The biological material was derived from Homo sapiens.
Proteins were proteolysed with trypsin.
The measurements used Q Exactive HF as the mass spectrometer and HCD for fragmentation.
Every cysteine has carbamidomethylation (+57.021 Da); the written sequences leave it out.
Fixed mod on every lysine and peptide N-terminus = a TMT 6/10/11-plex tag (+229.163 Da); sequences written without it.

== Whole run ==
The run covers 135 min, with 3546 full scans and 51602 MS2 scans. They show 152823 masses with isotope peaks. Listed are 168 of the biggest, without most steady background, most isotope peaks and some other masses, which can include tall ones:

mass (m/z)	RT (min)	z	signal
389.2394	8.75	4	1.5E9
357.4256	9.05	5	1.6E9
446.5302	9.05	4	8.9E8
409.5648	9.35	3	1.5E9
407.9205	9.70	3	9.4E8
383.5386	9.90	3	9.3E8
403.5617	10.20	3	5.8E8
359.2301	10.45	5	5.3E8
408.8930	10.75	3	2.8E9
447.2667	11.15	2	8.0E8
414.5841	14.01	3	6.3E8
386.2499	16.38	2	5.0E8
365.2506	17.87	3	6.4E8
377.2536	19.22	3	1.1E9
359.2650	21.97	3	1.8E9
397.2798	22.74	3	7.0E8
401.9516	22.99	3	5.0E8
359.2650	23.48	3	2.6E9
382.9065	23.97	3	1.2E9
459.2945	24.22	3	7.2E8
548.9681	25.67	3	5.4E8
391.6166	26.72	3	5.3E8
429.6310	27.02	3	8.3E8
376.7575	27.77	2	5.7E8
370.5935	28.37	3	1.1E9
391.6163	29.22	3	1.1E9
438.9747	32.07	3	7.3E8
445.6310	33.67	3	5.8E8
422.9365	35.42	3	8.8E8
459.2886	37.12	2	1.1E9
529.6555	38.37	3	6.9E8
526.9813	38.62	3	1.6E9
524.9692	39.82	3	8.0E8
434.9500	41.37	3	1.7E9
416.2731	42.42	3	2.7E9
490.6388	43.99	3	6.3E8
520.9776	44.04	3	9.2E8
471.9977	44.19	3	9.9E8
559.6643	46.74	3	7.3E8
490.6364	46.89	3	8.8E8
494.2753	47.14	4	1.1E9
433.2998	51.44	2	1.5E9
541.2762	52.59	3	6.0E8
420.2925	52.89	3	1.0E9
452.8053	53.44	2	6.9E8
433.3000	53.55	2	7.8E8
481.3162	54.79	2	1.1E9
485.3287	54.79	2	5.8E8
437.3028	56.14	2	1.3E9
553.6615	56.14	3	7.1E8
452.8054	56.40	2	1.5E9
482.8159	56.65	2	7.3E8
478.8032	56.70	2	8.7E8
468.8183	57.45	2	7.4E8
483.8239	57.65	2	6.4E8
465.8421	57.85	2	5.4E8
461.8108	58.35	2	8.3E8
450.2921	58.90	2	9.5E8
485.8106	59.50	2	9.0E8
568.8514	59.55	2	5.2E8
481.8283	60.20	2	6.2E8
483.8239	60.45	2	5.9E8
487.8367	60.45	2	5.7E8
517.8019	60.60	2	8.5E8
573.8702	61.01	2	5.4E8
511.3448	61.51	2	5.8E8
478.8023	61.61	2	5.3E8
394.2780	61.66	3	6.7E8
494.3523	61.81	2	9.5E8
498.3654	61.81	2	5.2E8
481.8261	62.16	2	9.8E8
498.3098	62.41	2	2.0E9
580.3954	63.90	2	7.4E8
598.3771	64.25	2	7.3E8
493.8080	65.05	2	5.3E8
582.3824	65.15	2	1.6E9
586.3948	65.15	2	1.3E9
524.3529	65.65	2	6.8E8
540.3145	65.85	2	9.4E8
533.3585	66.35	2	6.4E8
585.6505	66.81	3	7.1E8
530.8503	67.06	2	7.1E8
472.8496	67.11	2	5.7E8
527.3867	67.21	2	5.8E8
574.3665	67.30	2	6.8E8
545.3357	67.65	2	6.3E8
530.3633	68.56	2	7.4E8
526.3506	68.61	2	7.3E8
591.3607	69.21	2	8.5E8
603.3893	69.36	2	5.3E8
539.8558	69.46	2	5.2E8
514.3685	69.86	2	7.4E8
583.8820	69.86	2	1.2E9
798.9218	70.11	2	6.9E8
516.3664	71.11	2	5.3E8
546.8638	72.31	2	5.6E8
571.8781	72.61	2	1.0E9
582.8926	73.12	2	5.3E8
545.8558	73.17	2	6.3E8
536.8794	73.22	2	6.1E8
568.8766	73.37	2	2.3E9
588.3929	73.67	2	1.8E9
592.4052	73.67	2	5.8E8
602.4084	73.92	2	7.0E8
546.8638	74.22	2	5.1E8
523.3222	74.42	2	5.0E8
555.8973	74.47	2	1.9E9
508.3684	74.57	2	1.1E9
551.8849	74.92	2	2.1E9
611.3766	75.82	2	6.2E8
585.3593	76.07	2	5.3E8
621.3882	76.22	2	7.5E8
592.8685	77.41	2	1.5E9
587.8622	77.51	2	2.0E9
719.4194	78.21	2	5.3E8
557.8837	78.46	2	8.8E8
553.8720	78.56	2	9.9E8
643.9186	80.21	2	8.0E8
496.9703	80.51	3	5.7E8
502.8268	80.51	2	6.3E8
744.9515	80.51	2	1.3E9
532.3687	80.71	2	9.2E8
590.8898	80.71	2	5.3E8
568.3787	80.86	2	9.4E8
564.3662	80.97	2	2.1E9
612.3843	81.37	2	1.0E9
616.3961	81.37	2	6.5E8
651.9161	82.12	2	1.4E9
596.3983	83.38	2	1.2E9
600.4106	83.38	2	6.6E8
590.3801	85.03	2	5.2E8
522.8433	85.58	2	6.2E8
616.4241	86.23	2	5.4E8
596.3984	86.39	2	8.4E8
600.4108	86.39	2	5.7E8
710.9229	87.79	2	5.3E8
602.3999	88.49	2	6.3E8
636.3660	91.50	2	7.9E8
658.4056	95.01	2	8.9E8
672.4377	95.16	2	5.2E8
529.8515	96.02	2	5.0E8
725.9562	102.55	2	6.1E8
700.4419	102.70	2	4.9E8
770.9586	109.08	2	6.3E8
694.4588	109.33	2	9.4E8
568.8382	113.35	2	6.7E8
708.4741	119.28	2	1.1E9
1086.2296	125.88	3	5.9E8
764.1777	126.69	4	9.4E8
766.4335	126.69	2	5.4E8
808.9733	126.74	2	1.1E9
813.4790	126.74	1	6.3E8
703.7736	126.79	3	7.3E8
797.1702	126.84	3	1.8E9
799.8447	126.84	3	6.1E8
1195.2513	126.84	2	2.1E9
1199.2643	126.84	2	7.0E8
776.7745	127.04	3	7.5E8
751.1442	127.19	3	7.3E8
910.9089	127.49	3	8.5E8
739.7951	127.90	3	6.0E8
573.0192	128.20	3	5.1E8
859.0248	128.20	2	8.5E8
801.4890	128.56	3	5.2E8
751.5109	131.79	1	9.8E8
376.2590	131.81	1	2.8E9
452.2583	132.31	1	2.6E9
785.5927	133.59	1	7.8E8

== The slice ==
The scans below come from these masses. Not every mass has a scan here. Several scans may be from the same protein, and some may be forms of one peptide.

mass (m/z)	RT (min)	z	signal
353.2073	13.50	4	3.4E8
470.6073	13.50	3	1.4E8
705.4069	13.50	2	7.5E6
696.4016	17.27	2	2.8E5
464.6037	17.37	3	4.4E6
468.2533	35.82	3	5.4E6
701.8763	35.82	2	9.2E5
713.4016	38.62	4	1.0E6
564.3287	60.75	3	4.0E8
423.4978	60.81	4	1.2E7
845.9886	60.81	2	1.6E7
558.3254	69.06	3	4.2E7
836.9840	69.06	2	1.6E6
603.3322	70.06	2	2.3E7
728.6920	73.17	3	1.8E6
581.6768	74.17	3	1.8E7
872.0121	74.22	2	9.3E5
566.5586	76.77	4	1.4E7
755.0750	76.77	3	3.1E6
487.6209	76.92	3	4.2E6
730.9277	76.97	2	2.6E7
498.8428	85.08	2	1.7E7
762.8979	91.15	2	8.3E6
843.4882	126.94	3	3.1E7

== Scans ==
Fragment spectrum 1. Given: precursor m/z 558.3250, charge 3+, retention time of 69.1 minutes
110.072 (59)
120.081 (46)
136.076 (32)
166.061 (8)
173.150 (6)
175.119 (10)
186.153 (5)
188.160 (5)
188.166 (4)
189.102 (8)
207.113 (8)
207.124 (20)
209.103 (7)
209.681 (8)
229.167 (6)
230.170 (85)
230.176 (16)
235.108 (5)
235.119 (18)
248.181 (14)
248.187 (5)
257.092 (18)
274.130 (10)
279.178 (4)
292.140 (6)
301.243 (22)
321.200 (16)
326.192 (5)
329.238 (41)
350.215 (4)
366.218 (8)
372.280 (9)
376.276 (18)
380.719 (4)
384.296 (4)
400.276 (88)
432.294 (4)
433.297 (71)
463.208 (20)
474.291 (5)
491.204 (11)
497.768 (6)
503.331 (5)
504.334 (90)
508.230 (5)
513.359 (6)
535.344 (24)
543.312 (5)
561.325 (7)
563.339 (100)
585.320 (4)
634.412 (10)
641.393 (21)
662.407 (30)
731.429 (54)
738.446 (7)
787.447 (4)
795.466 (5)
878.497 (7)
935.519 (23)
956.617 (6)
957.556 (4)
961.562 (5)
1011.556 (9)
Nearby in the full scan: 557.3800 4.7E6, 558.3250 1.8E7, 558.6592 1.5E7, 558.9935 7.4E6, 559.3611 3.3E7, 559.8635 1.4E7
Proposed sequence: VAYVS[Dehydrated]FGPHAGK (prob. 90%)
Source protein: Large ribosomal subunit protein eL14 (RPL14, P50914)
Interpreted peaks: {"563.34": "b3", "504.33": "y3", "400.28": "b2", "230.17": "cleaved tag", "433.30": "y2", "110.07": "immonium H", "731.43": "b5", "120.08": "immonium F", "329.24": "b1", "136.08": "immonium Y", "662.41": "b4", "535.34": "a3", "935.52": "b7", "301.24": "a1", "641.39": "y4", "207.12": "internal PH-CO", "235.12": "internal PH", "376.28": "y1", "321.20": "y4²⁺", "634.41": "a4", "372.28": "a2", "1011.56": "y8", "207.11": "internal AY-CO", "878.50": "b6", "738.45": "y5", "209.10": "internal HA", "497.77": "y8-NH3²⁺", "292.14": "internal GPH", "795.47": "y6", "235.11": "internal AY", "585.32": "b9²⁺"}

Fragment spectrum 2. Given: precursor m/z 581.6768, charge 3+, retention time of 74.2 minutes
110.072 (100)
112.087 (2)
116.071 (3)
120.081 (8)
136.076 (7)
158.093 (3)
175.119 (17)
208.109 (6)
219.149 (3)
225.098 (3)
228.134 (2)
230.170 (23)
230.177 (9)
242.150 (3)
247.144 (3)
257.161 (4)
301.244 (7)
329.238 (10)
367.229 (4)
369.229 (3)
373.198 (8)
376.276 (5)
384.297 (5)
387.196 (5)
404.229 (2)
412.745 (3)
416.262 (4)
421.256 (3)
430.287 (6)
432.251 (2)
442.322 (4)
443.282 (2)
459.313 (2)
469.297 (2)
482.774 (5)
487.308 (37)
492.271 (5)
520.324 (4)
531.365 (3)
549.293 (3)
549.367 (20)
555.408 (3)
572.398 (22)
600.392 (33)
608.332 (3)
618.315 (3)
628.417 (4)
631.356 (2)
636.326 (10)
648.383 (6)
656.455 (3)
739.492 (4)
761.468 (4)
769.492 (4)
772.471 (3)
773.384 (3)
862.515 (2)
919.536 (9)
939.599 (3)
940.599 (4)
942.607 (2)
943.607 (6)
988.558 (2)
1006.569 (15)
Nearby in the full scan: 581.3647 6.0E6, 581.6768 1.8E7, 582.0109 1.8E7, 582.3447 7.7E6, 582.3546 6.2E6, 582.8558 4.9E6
Proposed sequence: VTGLHSGTLQVFVR (prob. 99%)
Source protein: Nephronectin (NPNT, Q6UXI9)
Interpreted peaks: {"110.07": "immonium H", "487.31": "b3", "600.39": "b4", "230.17": "cleaved tag", "572.40": "a4", "175.12": "y1", "1006.57": "y9", "329.24": "b1", "919.54": "y8", "120.08": "immonium F", "301.24": "a1", "430.29": "b2", "648.38": "y5", "482.77": "b8-H2O²⁺", "520.32": "y4", "761.47": "y6", "257.16": "y2-NH3", "421.26": "y3", "158.09": "y1-NH3", "247.14": "internal VF", "369.23": "b5²⁺", "242.15": "internal LQ", "225.10": "internal HS", "219.15": "internal VF-CO", "412.75": "b6²⁺", "862.52": "y7", "404.23": "y3-NH3", "469.30": "b3-H2O", "459.31": "a3", "631.36": "y5-NH3", "988.56": "y9-H2O", "432.25": "b7-H2O²⁺", "112.09": "immonium R-NH3", "228.13": "internal QV"}

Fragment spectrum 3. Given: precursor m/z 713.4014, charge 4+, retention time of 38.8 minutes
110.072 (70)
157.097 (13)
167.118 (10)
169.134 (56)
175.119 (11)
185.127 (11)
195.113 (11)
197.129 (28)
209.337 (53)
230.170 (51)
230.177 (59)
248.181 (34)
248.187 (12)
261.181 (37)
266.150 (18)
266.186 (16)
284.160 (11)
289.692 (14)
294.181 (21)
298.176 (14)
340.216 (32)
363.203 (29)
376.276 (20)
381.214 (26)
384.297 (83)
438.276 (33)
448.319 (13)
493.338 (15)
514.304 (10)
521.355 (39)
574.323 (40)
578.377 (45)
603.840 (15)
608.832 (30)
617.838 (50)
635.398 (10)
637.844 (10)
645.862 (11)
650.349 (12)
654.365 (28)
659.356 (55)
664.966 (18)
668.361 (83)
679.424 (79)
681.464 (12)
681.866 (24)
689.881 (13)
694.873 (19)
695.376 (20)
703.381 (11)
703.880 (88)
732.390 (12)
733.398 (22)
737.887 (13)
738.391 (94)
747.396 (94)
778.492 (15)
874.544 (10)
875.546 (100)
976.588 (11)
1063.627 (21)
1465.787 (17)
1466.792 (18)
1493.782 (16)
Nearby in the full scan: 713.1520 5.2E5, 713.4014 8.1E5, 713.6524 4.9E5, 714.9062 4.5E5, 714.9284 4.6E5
Proposed sequence: unknown

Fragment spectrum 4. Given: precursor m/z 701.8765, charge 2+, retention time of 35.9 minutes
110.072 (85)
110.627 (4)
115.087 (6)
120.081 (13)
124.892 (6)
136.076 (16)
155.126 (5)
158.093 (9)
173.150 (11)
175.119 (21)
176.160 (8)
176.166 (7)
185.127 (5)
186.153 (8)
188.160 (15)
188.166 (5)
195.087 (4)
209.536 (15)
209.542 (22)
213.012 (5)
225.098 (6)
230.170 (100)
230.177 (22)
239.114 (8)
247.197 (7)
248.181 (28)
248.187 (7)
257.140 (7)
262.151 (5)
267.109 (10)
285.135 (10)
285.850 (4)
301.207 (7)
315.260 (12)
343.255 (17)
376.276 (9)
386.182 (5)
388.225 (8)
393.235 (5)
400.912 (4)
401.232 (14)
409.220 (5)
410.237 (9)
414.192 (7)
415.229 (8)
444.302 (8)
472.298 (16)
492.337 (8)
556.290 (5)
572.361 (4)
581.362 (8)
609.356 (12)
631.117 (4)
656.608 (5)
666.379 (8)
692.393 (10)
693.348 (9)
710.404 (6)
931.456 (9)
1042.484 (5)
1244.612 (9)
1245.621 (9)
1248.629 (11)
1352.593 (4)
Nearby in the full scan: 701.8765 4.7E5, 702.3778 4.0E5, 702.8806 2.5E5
Proposed sequence: LEHTHFFSR (prob. 99%)
Source protein: Ester hydrolase C11orf54 (C11orf54, Q9H0W9)
Interpreted peaks: {"230.17": "cleaved tag", "110.07": "immonium H", "175.12": "y1", "343.26": "b1", "472.30": "b2", "120.08": "immonium F", "609.36": "b3", "315.26": "a1", "692.39": "b4-H2O", "693.35": "y5", "931.46": "y7", "158.09": "y1-NH3", "581.36": "a3", "444.30": "a2", "415.23": "b5-H2O²⁺", "710.40": "b4", "409.22": "y3", "1042.48": "y8-H2O", "386.18": "internal THF", "556.29": "y4", "262.15": "y2"}

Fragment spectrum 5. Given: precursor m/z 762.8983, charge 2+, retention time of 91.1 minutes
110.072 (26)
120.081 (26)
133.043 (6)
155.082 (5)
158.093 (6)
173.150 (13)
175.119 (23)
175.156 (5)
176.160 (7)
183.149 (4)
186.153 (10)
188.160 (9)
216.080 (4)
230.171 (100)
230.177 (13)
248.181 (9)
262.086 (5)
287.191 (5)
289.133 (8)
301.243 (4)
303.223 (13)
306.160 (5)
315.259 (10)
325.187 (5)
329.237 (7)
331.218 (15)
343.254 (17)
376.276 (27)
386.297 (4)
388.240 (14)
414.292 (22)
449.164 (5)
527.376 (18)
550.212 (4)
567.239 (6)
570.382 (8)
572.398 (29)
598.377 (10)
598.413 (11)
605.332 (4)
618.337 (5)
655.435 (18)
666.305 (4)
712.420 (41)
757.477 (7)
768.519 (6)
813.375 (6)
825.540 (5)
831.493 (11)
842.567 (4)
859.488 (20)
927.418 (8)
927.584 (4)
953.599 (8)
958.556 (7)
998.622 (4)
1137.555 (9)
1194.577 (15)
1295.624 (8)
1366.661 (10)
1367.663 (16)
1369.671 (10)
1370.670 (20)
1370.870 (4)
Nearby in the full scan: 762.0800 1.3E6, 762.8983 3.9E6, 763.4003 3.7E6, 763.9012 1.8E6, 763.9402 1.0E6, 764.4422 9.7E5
Proposed sequence: TGPLNFVTCMR (prob. 99%)
Source protein: Ester hydrolase C11orf54 (C11orf54, Q9H0W9)
Interpreted peaks: {"230.17": "cleaved tag", "712.42": "b5", "120.08": "immonium F", "175.12": "y1", "859.49": "b6", "1194.58": "y10", "331.22": "b1", "388.24": "b2", "303.22": "a1", "831.49": "a6", "598.38": "b4", "1137.56": "y9", "570.38": "a4", "927.42": "y7", "289.13": "y2-NH3", "958.56": "b7", "158.09": "y1-NH3", "567.24": "y4", "813.38": "y6", "133.04": "immonium C(cam)", "325.19": "internal PLN", "449.16": "y3-NH3", "306.16": "y2", "550.21": "y4-NH3", "666.31": "y5"}

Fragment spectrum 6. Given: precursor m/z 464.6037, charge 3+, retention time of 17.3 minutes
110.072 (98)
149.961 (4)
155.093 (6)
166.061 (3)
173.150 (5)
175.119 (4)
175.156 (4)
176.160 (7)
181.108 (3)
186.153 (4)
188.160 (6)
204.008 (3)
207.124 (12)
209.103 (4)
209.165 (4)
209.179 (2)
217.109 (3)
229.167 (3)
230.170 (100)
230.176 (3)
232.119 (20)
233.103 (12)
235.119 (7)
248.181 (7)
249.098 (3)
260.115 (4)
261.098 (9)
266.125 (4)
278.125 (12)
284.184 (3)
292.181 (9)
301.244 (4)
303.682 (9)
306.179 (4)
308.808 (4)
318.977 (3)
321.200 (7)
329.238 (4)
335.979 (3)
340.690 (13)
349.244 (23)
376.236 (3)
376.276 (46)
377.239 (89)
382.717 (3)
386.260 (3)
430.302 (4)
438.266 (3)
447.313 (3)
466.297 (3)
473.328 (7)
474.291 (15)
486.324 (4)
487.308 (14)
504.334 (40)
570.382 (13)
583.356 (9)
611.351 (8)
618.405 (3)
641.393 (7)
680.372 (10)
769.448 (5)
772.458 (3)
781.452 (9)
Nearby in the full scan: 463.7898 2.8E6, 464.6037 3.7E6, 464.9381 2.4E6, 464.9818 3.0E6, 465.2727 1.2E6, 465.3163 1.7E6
Proposed sequence: FPHS[Dehydrated]AHQK (prob. 90%)
Source protein: Large ribosomal subunit protein eL14 (RPL14, P50914)
Interpreted peaks: {"230.17": "cleaved tag", "110.07": "immonium H", "377.24": "b1", "376.28": "y1", "504.33": "y2", "349.24": "a1", "474.29": "b2", "487.31": "y2-NH3", "340.69": "b4²⁺", "278.13": "internal HS[Dehydrated]A", "207.12": "internal PH-CO", "680.37": "b4", "781.45": "y5", "583.36": "a3", "611.35": "b3", "321.20": "y3²⁺", "235.12": "internal PH", "641.39": "y3", "486.32": "y2-H2O", "260.12": "internal HS[Dehydrated]A-H2O", "266.13": "internal HQ", "306.18": "b3²⁺", "209.10": "internal AH", "382.72": "y5-NH3²⁺", "181.11": "internal AH-CO"}

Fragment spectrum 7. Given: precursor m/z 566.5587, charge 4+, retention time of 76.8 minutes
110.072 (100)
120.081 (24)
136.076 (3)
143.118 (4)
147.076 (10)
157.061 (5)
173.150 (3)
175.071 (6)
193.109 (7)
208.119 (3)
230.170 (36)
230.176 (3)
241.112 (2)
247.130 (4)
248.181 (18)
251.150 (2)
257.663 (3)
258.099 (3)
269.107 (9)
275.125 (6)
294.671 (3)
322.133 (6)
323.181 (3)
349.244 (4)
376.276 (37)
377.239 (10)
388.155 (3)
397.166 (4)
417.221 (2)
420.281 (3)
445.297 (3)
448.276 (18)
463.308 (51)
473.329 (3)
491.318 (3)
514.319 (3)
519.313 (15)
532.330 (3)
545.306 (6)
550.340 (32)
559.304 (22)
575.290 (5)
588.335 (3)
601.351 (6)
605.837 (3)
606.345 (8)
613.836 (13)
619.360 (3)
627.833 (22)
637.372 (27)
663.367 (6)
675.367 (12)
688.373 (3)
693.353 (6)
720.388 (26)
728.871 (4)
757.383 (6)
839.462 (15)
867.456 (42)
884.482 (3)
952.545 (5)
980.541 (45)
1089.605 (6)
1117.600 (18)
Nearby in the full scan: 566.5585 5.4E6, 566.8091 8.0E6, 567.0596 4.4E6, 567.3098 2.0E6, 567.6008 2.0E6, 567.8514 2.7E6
Proposed sequence: FAASGGFLHHMAGLSSSK (prob. 99%)
Source protein: Polymerase delta-interacting protein 3 (POLDIP3, Q9BY77)
Interpreted peaks: {"110.07": "immonium H", "463.31": "y2", "980.54": "b8", "867.46": "b7", "376.28": "y1", "230.17": "cleaved tag", "550.34": "y3", "637.37": "y4", "720.39": "b6", "120.08": "immonium F", "559.30": "b9²⁺", "627.83": "b10²⁺", "448.28": "b2", "1117.60": "b9", "519.31": "b3", "839.46": "a7", "147.08": "internal SS-CO", "377.24": "b1", "269.11": "internal HM", "606.35": "b4", "275.13": "internal HH", "663.37": "b5", "1089.61": "a9", "175.07": "internal SS", "693.35": "b11²⁺", "757.38": "b13²⁺", "157.06": "internal SS-H2O", "952.55": "a8", "397.17": "internal HMAG", "728.87": "b12²⁺", "247.13": "internal HH-CO", "349.24": "a1", "619.36": "y4-H2O", "445.30": "y2-H2O", "491.32": "a3", "420.28": "a2", "588.34": "b4-H2O", "532.33": "y3-H2O", "251.15": "internal LH", "241.11": "internal HM-CO"}

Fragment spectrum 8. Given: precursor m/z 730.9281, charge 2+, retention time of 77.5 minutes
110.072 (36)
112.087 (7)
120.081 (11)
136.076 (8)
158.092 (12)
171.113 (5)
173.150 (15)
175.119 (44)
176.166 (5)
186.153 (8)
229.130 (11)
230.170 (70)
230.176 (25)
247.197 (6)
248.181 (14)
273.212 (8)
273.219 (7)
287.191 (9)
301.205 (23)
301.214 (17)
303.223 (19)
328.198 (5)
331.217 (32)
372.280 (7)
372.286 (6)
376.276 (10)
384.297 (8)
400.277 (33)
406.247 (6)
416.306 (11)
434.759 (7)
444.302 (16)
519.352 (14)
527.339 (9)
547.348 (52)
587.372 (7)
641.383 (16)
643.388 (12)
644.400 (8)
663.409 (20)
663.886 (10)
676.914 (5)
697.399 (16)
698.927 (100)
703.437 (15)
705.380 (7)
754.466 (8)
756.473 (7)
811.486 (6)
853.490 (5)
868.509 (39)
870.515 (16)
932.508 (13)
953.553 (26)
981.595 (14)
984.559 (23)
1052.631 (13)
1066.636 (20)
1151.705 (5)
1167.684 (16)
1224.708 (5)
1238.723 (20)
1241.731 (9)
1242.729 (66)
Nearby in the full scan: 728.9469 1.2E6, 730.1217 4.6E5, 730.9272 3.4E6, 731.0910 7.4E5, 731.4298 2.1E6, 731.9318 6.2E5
Proposed sequence: TLM[Oxidation]NLGGLAVAR (prob. 99%)
Source protein: Transgelin-2 (TAGLN2, P37802)
Interpreted peaks: {"698.93": "prec-CH4SO²⁺", "230.17": "cleaved tag", "175.12": "y1", "868.51": "b7-CH4SO", "331.22": "b1", "953.55": "y10-CH4SO", "1066.64": "y11-CH4SO", "303.22": "a1", "444.30": "b2", "870.52": "y9", "641.38": "b4-CH4SO", "981.60": "b8-CH4SO", "1052.63": "b9-CH4SO", "932.51": "b7", "158.09": "y1-NH3", "643.39": "y7", "229.13": "y2-NH3", "416.31": "a2", "527.34": "b3-CH4SO", "754.47": "b5-CH4SO", "112.09": "immonium R-NH3", "705.38": "b4", "756.47": "y8", "811.49": "b6-CH4SO", "328.20": "y3-NH3", "1151.71": "b10-CH4SO", "853.49": "y9-NH3"}

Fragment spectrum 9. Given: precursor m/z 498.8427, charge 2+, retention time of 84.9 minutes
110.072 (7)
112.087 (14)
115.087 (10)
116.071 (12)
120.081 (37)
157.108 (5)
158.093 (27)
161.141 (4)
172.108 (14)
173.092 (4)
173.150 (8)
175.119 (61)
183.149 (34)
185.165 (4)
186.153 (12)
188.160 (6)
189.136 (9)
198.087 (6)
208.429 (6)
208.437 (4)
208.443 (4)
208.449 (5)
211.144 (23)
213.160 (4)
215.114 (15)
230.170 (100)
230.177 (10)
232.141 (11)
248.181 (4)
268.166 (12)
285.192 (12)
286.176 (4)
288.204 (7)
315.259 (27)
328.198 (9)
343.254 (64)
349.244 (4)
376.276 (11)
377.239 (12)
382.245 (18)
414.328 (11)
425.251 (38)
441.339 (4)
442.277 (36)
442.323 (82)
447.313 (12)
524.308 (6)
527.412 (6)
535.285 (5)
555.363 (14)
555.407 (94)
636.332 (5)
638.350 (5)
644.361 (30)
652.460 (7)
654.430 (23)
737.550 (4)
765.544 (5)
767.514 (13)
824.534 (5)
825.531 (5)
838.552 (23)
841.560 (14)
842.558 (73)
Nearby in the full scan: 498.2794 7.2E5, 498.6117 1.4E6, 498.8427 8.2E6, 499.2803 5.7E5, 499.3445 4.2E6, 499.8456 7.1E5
Proposed sequence: LVLPLGR (prob. 99%)
Source protein: Nephronectin (NPNT, Q6UXI9)
Interpreted peaks: {"230.17": "cleaved tag", "555.41": "b3", "442.32": "b2", "343.25": "b1", "175.12": "y1", "425.25": "y4-NH3", "442.28": "y4", "183.15": "internal LP-CO", "315.26": "a1", "158.09": "y1-NH3", "654.43": "y6", "211.14": "internal LP", "215.11": "y2-NH3", "555.36": "y5", "112.09": "immonium R-NH3", "268.17": "internal PLG", "232.14": "y2", "414.33": "a2", "328.20": "y3-NH3", "652.46": "b4", "527.41": "a3", "765.54": "b5", "157.11": "y1-H2O", "185.17": "internal VL-CO", "213.16": "internal VL", "737.55": "a5"}

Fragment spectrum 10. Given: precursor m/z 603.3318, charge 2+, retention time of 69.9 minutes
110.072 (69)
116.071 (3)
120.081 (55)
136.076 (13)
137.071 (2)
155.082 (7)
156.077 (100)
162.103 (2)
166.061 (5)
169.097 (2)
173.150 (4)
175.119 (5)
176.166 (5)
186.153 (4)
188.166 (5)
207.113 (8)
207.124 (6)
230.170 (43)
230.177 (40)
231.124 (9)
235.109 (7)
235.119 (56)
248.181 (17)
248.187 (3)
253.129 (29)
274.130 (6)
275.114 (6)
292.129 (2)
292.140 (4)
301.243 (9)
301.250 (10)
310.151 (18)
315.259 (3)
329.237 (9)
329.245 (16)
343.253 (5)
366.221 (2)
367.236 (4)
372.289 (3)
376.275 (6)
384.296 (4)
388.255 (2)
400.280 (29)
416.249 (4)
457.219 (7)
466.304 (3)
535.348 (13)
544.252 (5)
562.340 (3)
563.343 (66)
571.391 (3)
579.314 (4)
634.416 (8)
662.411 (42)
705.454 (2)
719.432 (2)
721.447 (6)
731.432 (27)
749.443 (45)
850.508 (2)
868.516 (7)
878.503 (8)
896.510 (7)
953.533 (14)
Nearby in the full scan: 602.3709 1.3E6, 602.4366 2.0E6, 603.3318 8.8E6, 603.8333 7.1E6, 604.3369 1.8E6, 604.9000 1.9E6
Compared with scan 1, this peptide measures about 467.30 Da lighter. The peaks in common include that scan's b1, b2, b3 and b4. Shifted by that mass: scan 1's y8 to 544.25 (y5 here).
Proposed sequence: VAYVSFGPH (prob. 99%)
Source protein: Large ribosomal subunit protein eL14 (RPL14, P50914)
Interpreted peaks: {"156.08": "y1", "110.07": "immonium H", "563.34": "b3", "235.12": "y2-H2O", "120.08": "immonium F", "749.44": "b5", "230.17": "cleaved tag", "662.41": "b4", "253.13": "y2", "400.28": "b2", "731.43": "b5-H2O", "310.15": "y3", "953.53": "b7", "535.35": "a3", "136.08": "immonium Y", "301.24": "a1", "329.24": "b1", "634.42": "a4", "878.50": "b6-H2O", "207.11": "internal AY-CO", "868.52": "a6", "235.11": "internal AY", "155.08": "internal GP", "457.22": "y4", "896.51": "b6", "721.45": "a5", "544.25": "y5", "292.14": "y3-H2O", "292.13": "internal SFG"}

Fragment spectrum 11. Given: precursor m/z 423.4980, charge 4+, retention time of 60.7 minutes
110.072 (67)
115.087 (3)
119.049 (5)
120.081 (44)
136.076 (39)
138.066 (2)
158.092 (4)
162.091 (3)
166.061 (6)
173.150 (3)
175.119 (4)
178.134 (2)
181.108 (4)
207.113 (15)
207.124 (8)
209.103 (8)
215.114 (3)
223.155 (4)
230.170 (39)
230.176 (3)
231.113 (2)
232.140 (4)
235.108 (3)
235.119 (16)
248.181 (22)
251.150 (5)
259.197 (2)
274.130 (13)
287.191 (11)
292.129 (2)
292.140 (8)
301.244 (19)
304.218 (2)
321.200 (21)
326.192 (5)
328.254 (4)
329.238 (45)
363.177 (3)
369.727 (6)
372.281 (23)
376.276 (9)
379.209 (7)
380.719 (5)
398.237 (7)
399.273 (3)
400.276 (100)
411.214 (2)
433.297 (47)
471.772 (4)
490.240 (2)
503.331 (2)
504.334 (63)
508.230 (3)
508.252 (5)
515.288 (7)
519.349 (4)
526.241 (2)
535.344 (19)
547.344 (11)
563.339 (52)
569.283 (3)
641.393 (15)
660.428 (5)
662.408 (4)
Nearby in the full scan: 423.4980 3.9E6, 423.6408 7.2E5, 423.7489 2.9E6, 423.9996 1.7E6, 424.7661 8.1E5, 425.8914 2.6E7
Compared with scan 1, this peptide measures about 18.01 Da heavier. Shared peaks include scan 1's b2, b3, b4, y1, y2, y3, y4 and y4²⁺.
Proposed sequence: VAYVSFGPHAGK (prob. 99%)
Source protein: Large ribosomal subunit protein eL14 (RPL14, P50914)
Interpreted peaks: {"400.28": "b2", "110.07": "immonium H", "504.33": "y3", "563.34": "b3", "433.30": "y2", "329.24": "b1", "120.08": "immonium F", "136.08": "immonium Y", "230.17": "cleaved tag", "372.28": "a2", "321.20": "y4²⁺", "535.34": "a3", "301.24": "a1", "235.12": "internal PH", "207.11": "internal AY-CO", "641.39": "y4", "376.28": "y1", "209.10": "internal HA", "207.12": "internal PH-CO", "292.14": "internal GPH", "398.24": "y6²⁺", "515.29": "y8²⁺", "369.73": "y5²⁺", "471.77": "y7²⁺", "662.41": "b4", "181.11": "internal HA-CO", "235.11": "internal AY", "363.18": "internal GPHA", "292.13": "internal SFG"}

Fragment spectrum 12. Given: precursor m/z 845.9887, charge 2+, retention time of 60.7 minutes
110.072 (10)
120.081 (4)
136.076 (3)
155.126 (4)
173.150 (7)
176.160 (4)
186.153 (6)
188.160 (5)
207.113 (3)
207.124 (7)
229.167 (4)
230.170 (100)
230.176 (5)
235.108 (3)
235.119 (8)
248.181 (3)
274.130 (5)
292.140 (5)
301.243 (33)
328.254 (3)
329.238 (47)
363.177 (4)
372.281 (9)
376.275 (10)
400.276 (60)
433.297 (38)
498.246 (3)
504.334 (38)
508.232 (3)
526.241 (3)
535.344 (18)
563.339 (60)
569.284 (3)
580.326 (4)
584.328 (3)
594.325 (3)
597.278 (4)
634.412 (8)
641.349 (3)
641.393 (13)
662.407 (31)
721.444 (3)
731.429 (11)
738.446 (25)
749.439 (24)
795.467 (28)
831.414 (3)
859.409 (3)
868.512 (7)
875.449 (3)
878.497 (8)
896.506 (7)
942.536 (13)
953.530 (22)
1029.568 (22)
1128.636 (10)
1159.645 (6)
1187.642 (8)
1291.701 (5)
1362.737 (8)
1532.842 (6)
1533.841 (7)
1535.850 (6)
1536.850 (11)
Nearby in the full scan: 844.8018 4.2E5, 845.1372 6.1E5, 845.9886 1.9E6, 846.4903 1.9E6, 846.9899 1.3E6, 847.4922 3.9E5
Same neutral mass as scan 11, at another charge and at about the same time. The peaks in common include that scan's b1, b2, b3, b4, y1, y2, y3 and y4.
Proposed sequence: VAYVSFGPHAGK (prob. 99%)
Source protein: Large ribosomal subunit protein eL14 (RPL14, P50914)
Interpreted peaks: {"230.17": "cleaved tag", "400.28": "b2", "563.34": "b3", "329.24": "b1", "504.33": "y3", "433.30": "y2", "301.24": "a1", "662.41": "b4", "795.47": "y6", "738.45": "y5", "749.44": "b5", "953.53": "b7", "1029.57": "y8", "535.34": "a3", "641.39": "y4", "942.54": "y7", "731.43": "b5-H2O", "376.28": "y1", "110.07": "immonium H", "1128.64": "y9", "372.28": "a2", "1362.74": "y11", "1187.64": "b9", "878.50": "b6-H2O", "634.41": "a4", "235.12": "internal PH", "868.51": "a6", "896.51": "b6", "207.12": "internal PH-CO", "1159.65": "a9", "1291.70": "y10", "292.14": "internal GPH", "363.18": "internal GPHA", "120.08": "immonium F", "235.11": "internal AY", "594.33": "b9²⁺", "721.44": "a5", "136.08": "immonium Y", "207.11": "internal AY-CO"}

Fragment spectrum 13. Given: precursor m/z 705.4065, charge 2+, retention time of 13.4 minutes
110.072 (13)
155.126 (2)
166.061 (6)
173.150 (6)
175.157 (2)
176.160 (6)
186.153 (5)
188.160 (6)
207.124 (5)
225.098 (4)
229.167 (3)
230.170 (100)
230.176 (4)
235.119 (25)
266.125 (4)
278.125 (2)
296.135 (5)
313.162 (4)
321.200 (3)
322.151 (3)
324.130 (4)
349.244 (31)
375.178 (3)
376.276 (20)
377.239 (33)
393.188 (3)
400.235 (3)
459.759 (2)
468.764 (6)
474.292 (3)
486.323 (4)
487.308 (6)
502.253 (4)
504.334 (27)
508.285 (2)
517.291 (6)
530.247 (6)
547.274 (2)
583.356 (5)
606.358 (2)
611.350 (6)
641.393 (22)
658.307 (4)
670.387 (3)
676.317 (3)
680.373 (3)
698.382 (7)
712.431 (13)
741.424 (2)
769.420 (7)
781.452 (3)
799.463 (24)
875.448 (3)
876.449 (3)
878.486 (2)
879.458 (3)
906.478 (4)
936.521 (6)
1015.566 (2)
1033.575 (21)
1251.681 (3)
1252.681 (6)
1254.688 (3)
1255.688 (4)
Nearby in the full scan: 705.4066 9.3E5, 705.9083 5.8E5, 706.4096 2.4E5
Relative to scan 6, this peptide measures about 18.01 Da heavier. Recurring here: scan 6's b1, b2, b3, y1, y2 and y3. Moved by the same mass: scan 6's b4 to 698.38, y5 to 799.46.
Proposed sequence: FPHSAHQK (prob. 99%)
Source protein: Large ribosomal subunit protein eL14 (RPL14, P50914)
Interpreted peaks: {"230.17": "cleaved tag", "377.24": "b1", "349.24": "a1", "504.33": "y2", "235.12": "internal PH", "799.46": "y5", "641.39": "y3", "1033.58": "y7", "376.28": "y1", "712.43": "y4", "110.07": "immonium H", "769.42": "b5", "698.38": "b4", "517.29": "y7²⁺", "468.76": "y6²⁺", "936.52": "y6", "530.25": "internal PHSAH", "487.31": "y2-NH3", "611.35": "b3", "296.14": "internal HSA", "207.12": "internal PH-CO", "583.36": "a3", "658.31": "internal PHSAHQ", "266.13": "internal HQ", "906.48": "b6", "225.10": "internal HS", "486.32": "y2-H2O", "781.45": "y5-H2O", "670.39": "a4", "400.24": "y5²⁺", "680.37": "b4-H2O", "393.19": "internal PHSA", "474.29": "b2", "322.15": "internal PHS", "878.49": "a6", "278.13": "internal HSA-H2O", "741.42": "a5", "1015.57": "y7-H2O", "459.76": "y6-H2O²⁺", "508.29": "y7-H2O²⁺"}

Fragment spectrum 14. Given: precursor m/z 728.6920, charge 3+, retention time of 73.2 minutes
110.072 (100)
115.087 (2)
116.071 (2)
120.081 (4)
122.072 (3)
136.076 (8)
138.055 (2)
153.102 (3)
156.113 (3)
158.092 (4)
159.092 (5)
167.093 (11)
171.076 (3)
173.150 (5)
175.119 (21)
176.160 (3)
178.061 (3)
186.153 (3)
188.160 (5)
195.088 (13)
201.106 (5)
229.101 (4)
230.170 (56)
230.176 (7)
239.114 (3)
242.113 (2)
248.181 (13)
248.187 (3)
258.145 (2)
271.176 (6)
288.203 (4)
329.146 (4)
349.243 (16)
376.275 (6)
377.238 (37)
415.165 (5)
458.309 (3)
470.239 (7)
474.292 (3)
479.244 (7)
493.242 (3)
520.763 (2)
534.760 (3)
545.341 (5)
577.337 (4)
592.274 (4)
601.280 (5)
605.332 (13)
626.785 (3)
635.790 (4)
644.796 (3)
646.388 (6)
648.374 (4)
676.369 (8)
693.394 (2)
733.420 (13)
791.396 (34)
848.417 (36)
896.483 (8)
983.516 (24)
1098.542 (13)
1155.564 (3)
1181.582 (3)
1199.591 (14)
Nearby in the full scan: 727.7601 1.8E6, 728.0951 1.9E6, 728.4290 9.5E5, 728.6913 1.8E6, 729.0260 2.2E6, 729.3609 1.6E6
Proposed sequence: FPMADGHTDSYSTSAVLR (prob. 99%)
Source protein: Liprin-alpha-1 (PPFIA1, Q13136)
Interpreted peaks: {"110.07": "immonium H", "230.17": "cleaved tag", "377.24": "b1", "848.42": "b6", "791.40": "b5", "983.52": "y9", "175.12": "y1", "349.24": "a1", "1199.59": "y11", "1098.54": "y10", "195.09": "internal GH", "605.33": "b3", "733.42": "y7", "167.09": "internal GH-CO", "676.37": "b4", "896.48": "y8", "136.08": "immonium Y", "646.39": "y6", "271.18": "y2-NH3", "201.11": "internal PM-CO", "415.17": "internal PMAD", "545.34": "y5", "601.28": "b9²⁺", "577.34": "a3", "120.08": "immonium F", "229.10": "internal PM", "648.37": "a4", "158.09": "y1-NH3", "635.79": "b10-H2O²⁺", "592.27": "b9-H2O²⁺", "288.20": "y2", "493.24": "b7²⁺", "1181.58": "y11-H2O", "474.29": "b2", "534.76": "b8-H2O²⁺", "644.80": "b10²⁺", "458.31": "y4", "239.11": "internal HT", "258.15": "internal SAV"}

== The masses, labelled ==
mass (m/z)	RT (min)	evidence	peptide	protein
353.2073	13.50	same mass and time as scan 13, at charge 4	FPHSAHQK	RPL14
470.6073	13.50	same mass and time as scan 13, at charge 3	FPHSAHQK	RPL14
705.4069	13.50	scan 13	FPHSAHQK	RPL14
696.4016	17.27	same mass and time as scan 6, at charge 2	FPHS[Dehydrated]AHQK	RPL14
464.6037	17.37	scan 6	FPHS[Dehydrated]AHQK	RPL14
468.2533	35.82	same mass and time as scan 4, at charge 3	LEHTHFFSR	C11orf54
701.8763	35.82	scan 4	LEHTHFFSR	C11orf54
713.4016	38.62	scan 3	unlabelled	-
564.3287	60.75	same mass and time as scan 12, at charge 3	VAYVSFGPHAGK	RPL14
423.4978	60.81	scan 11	VAYVSFGPHAGK	RPL14
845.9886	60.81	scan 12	VAYVSFGPHAGK	RPL14
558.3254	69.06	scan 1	VAYVS[Dehydrated]FGPHAGK	RPL14
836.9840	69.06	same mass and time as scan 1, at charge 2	VAYVS[Dehydrated]FGPHAGK	RPL14
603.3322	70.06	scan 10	VAYVSFGPH	RPL14
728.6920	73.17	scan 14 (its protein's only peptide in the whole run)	FPMADGHTDSYSTSAVLR	PPFIA1 (rests on one peptide)
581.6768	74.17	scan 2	VTGLHSGTLQVFVR	NPNT
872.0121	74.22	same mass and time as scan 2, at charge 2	VTGLHSGTLQVFVR	NPNT
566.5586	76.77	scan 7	FAASGGFLHHMAGLSSSK	POLDIP3
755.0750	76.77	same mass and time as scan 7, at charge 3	FAASGGFLHHMAGLSSSK	POLDIP3
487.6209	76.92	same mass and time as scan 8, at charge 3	TLM[Oxidation]NLGGLAVAR	TAGLN2
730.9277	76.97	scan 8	TLM[Oxidation]NLGGLAVAR	TAGLN2
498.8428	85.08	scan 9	LVLPLGR	NPNT
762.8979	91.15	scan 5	TGPLNFVTCMR	C11orf54
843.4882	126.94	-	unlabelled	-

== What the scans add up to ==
- Scans 1, 6, 10, 11, 12 and 13: 3 peptides of Large ribosomal subunit protein eL14 (RPL14, P50914). These scans cover residues 12-23 and 64-71 of its 215 residues.
- Scans 2 and 9: 2 peptides of Nephronectin (NPNT, Q6UXI9). These scans cover residues 468-474 and 489-502 of its 565 residues.
- Scans 4 and 5: 2 peptides of Ester hydrolase C11orf54 (C11orf54, Q9H0W9). These scans cover residues 179-189 and 264-272 of its 315 residues.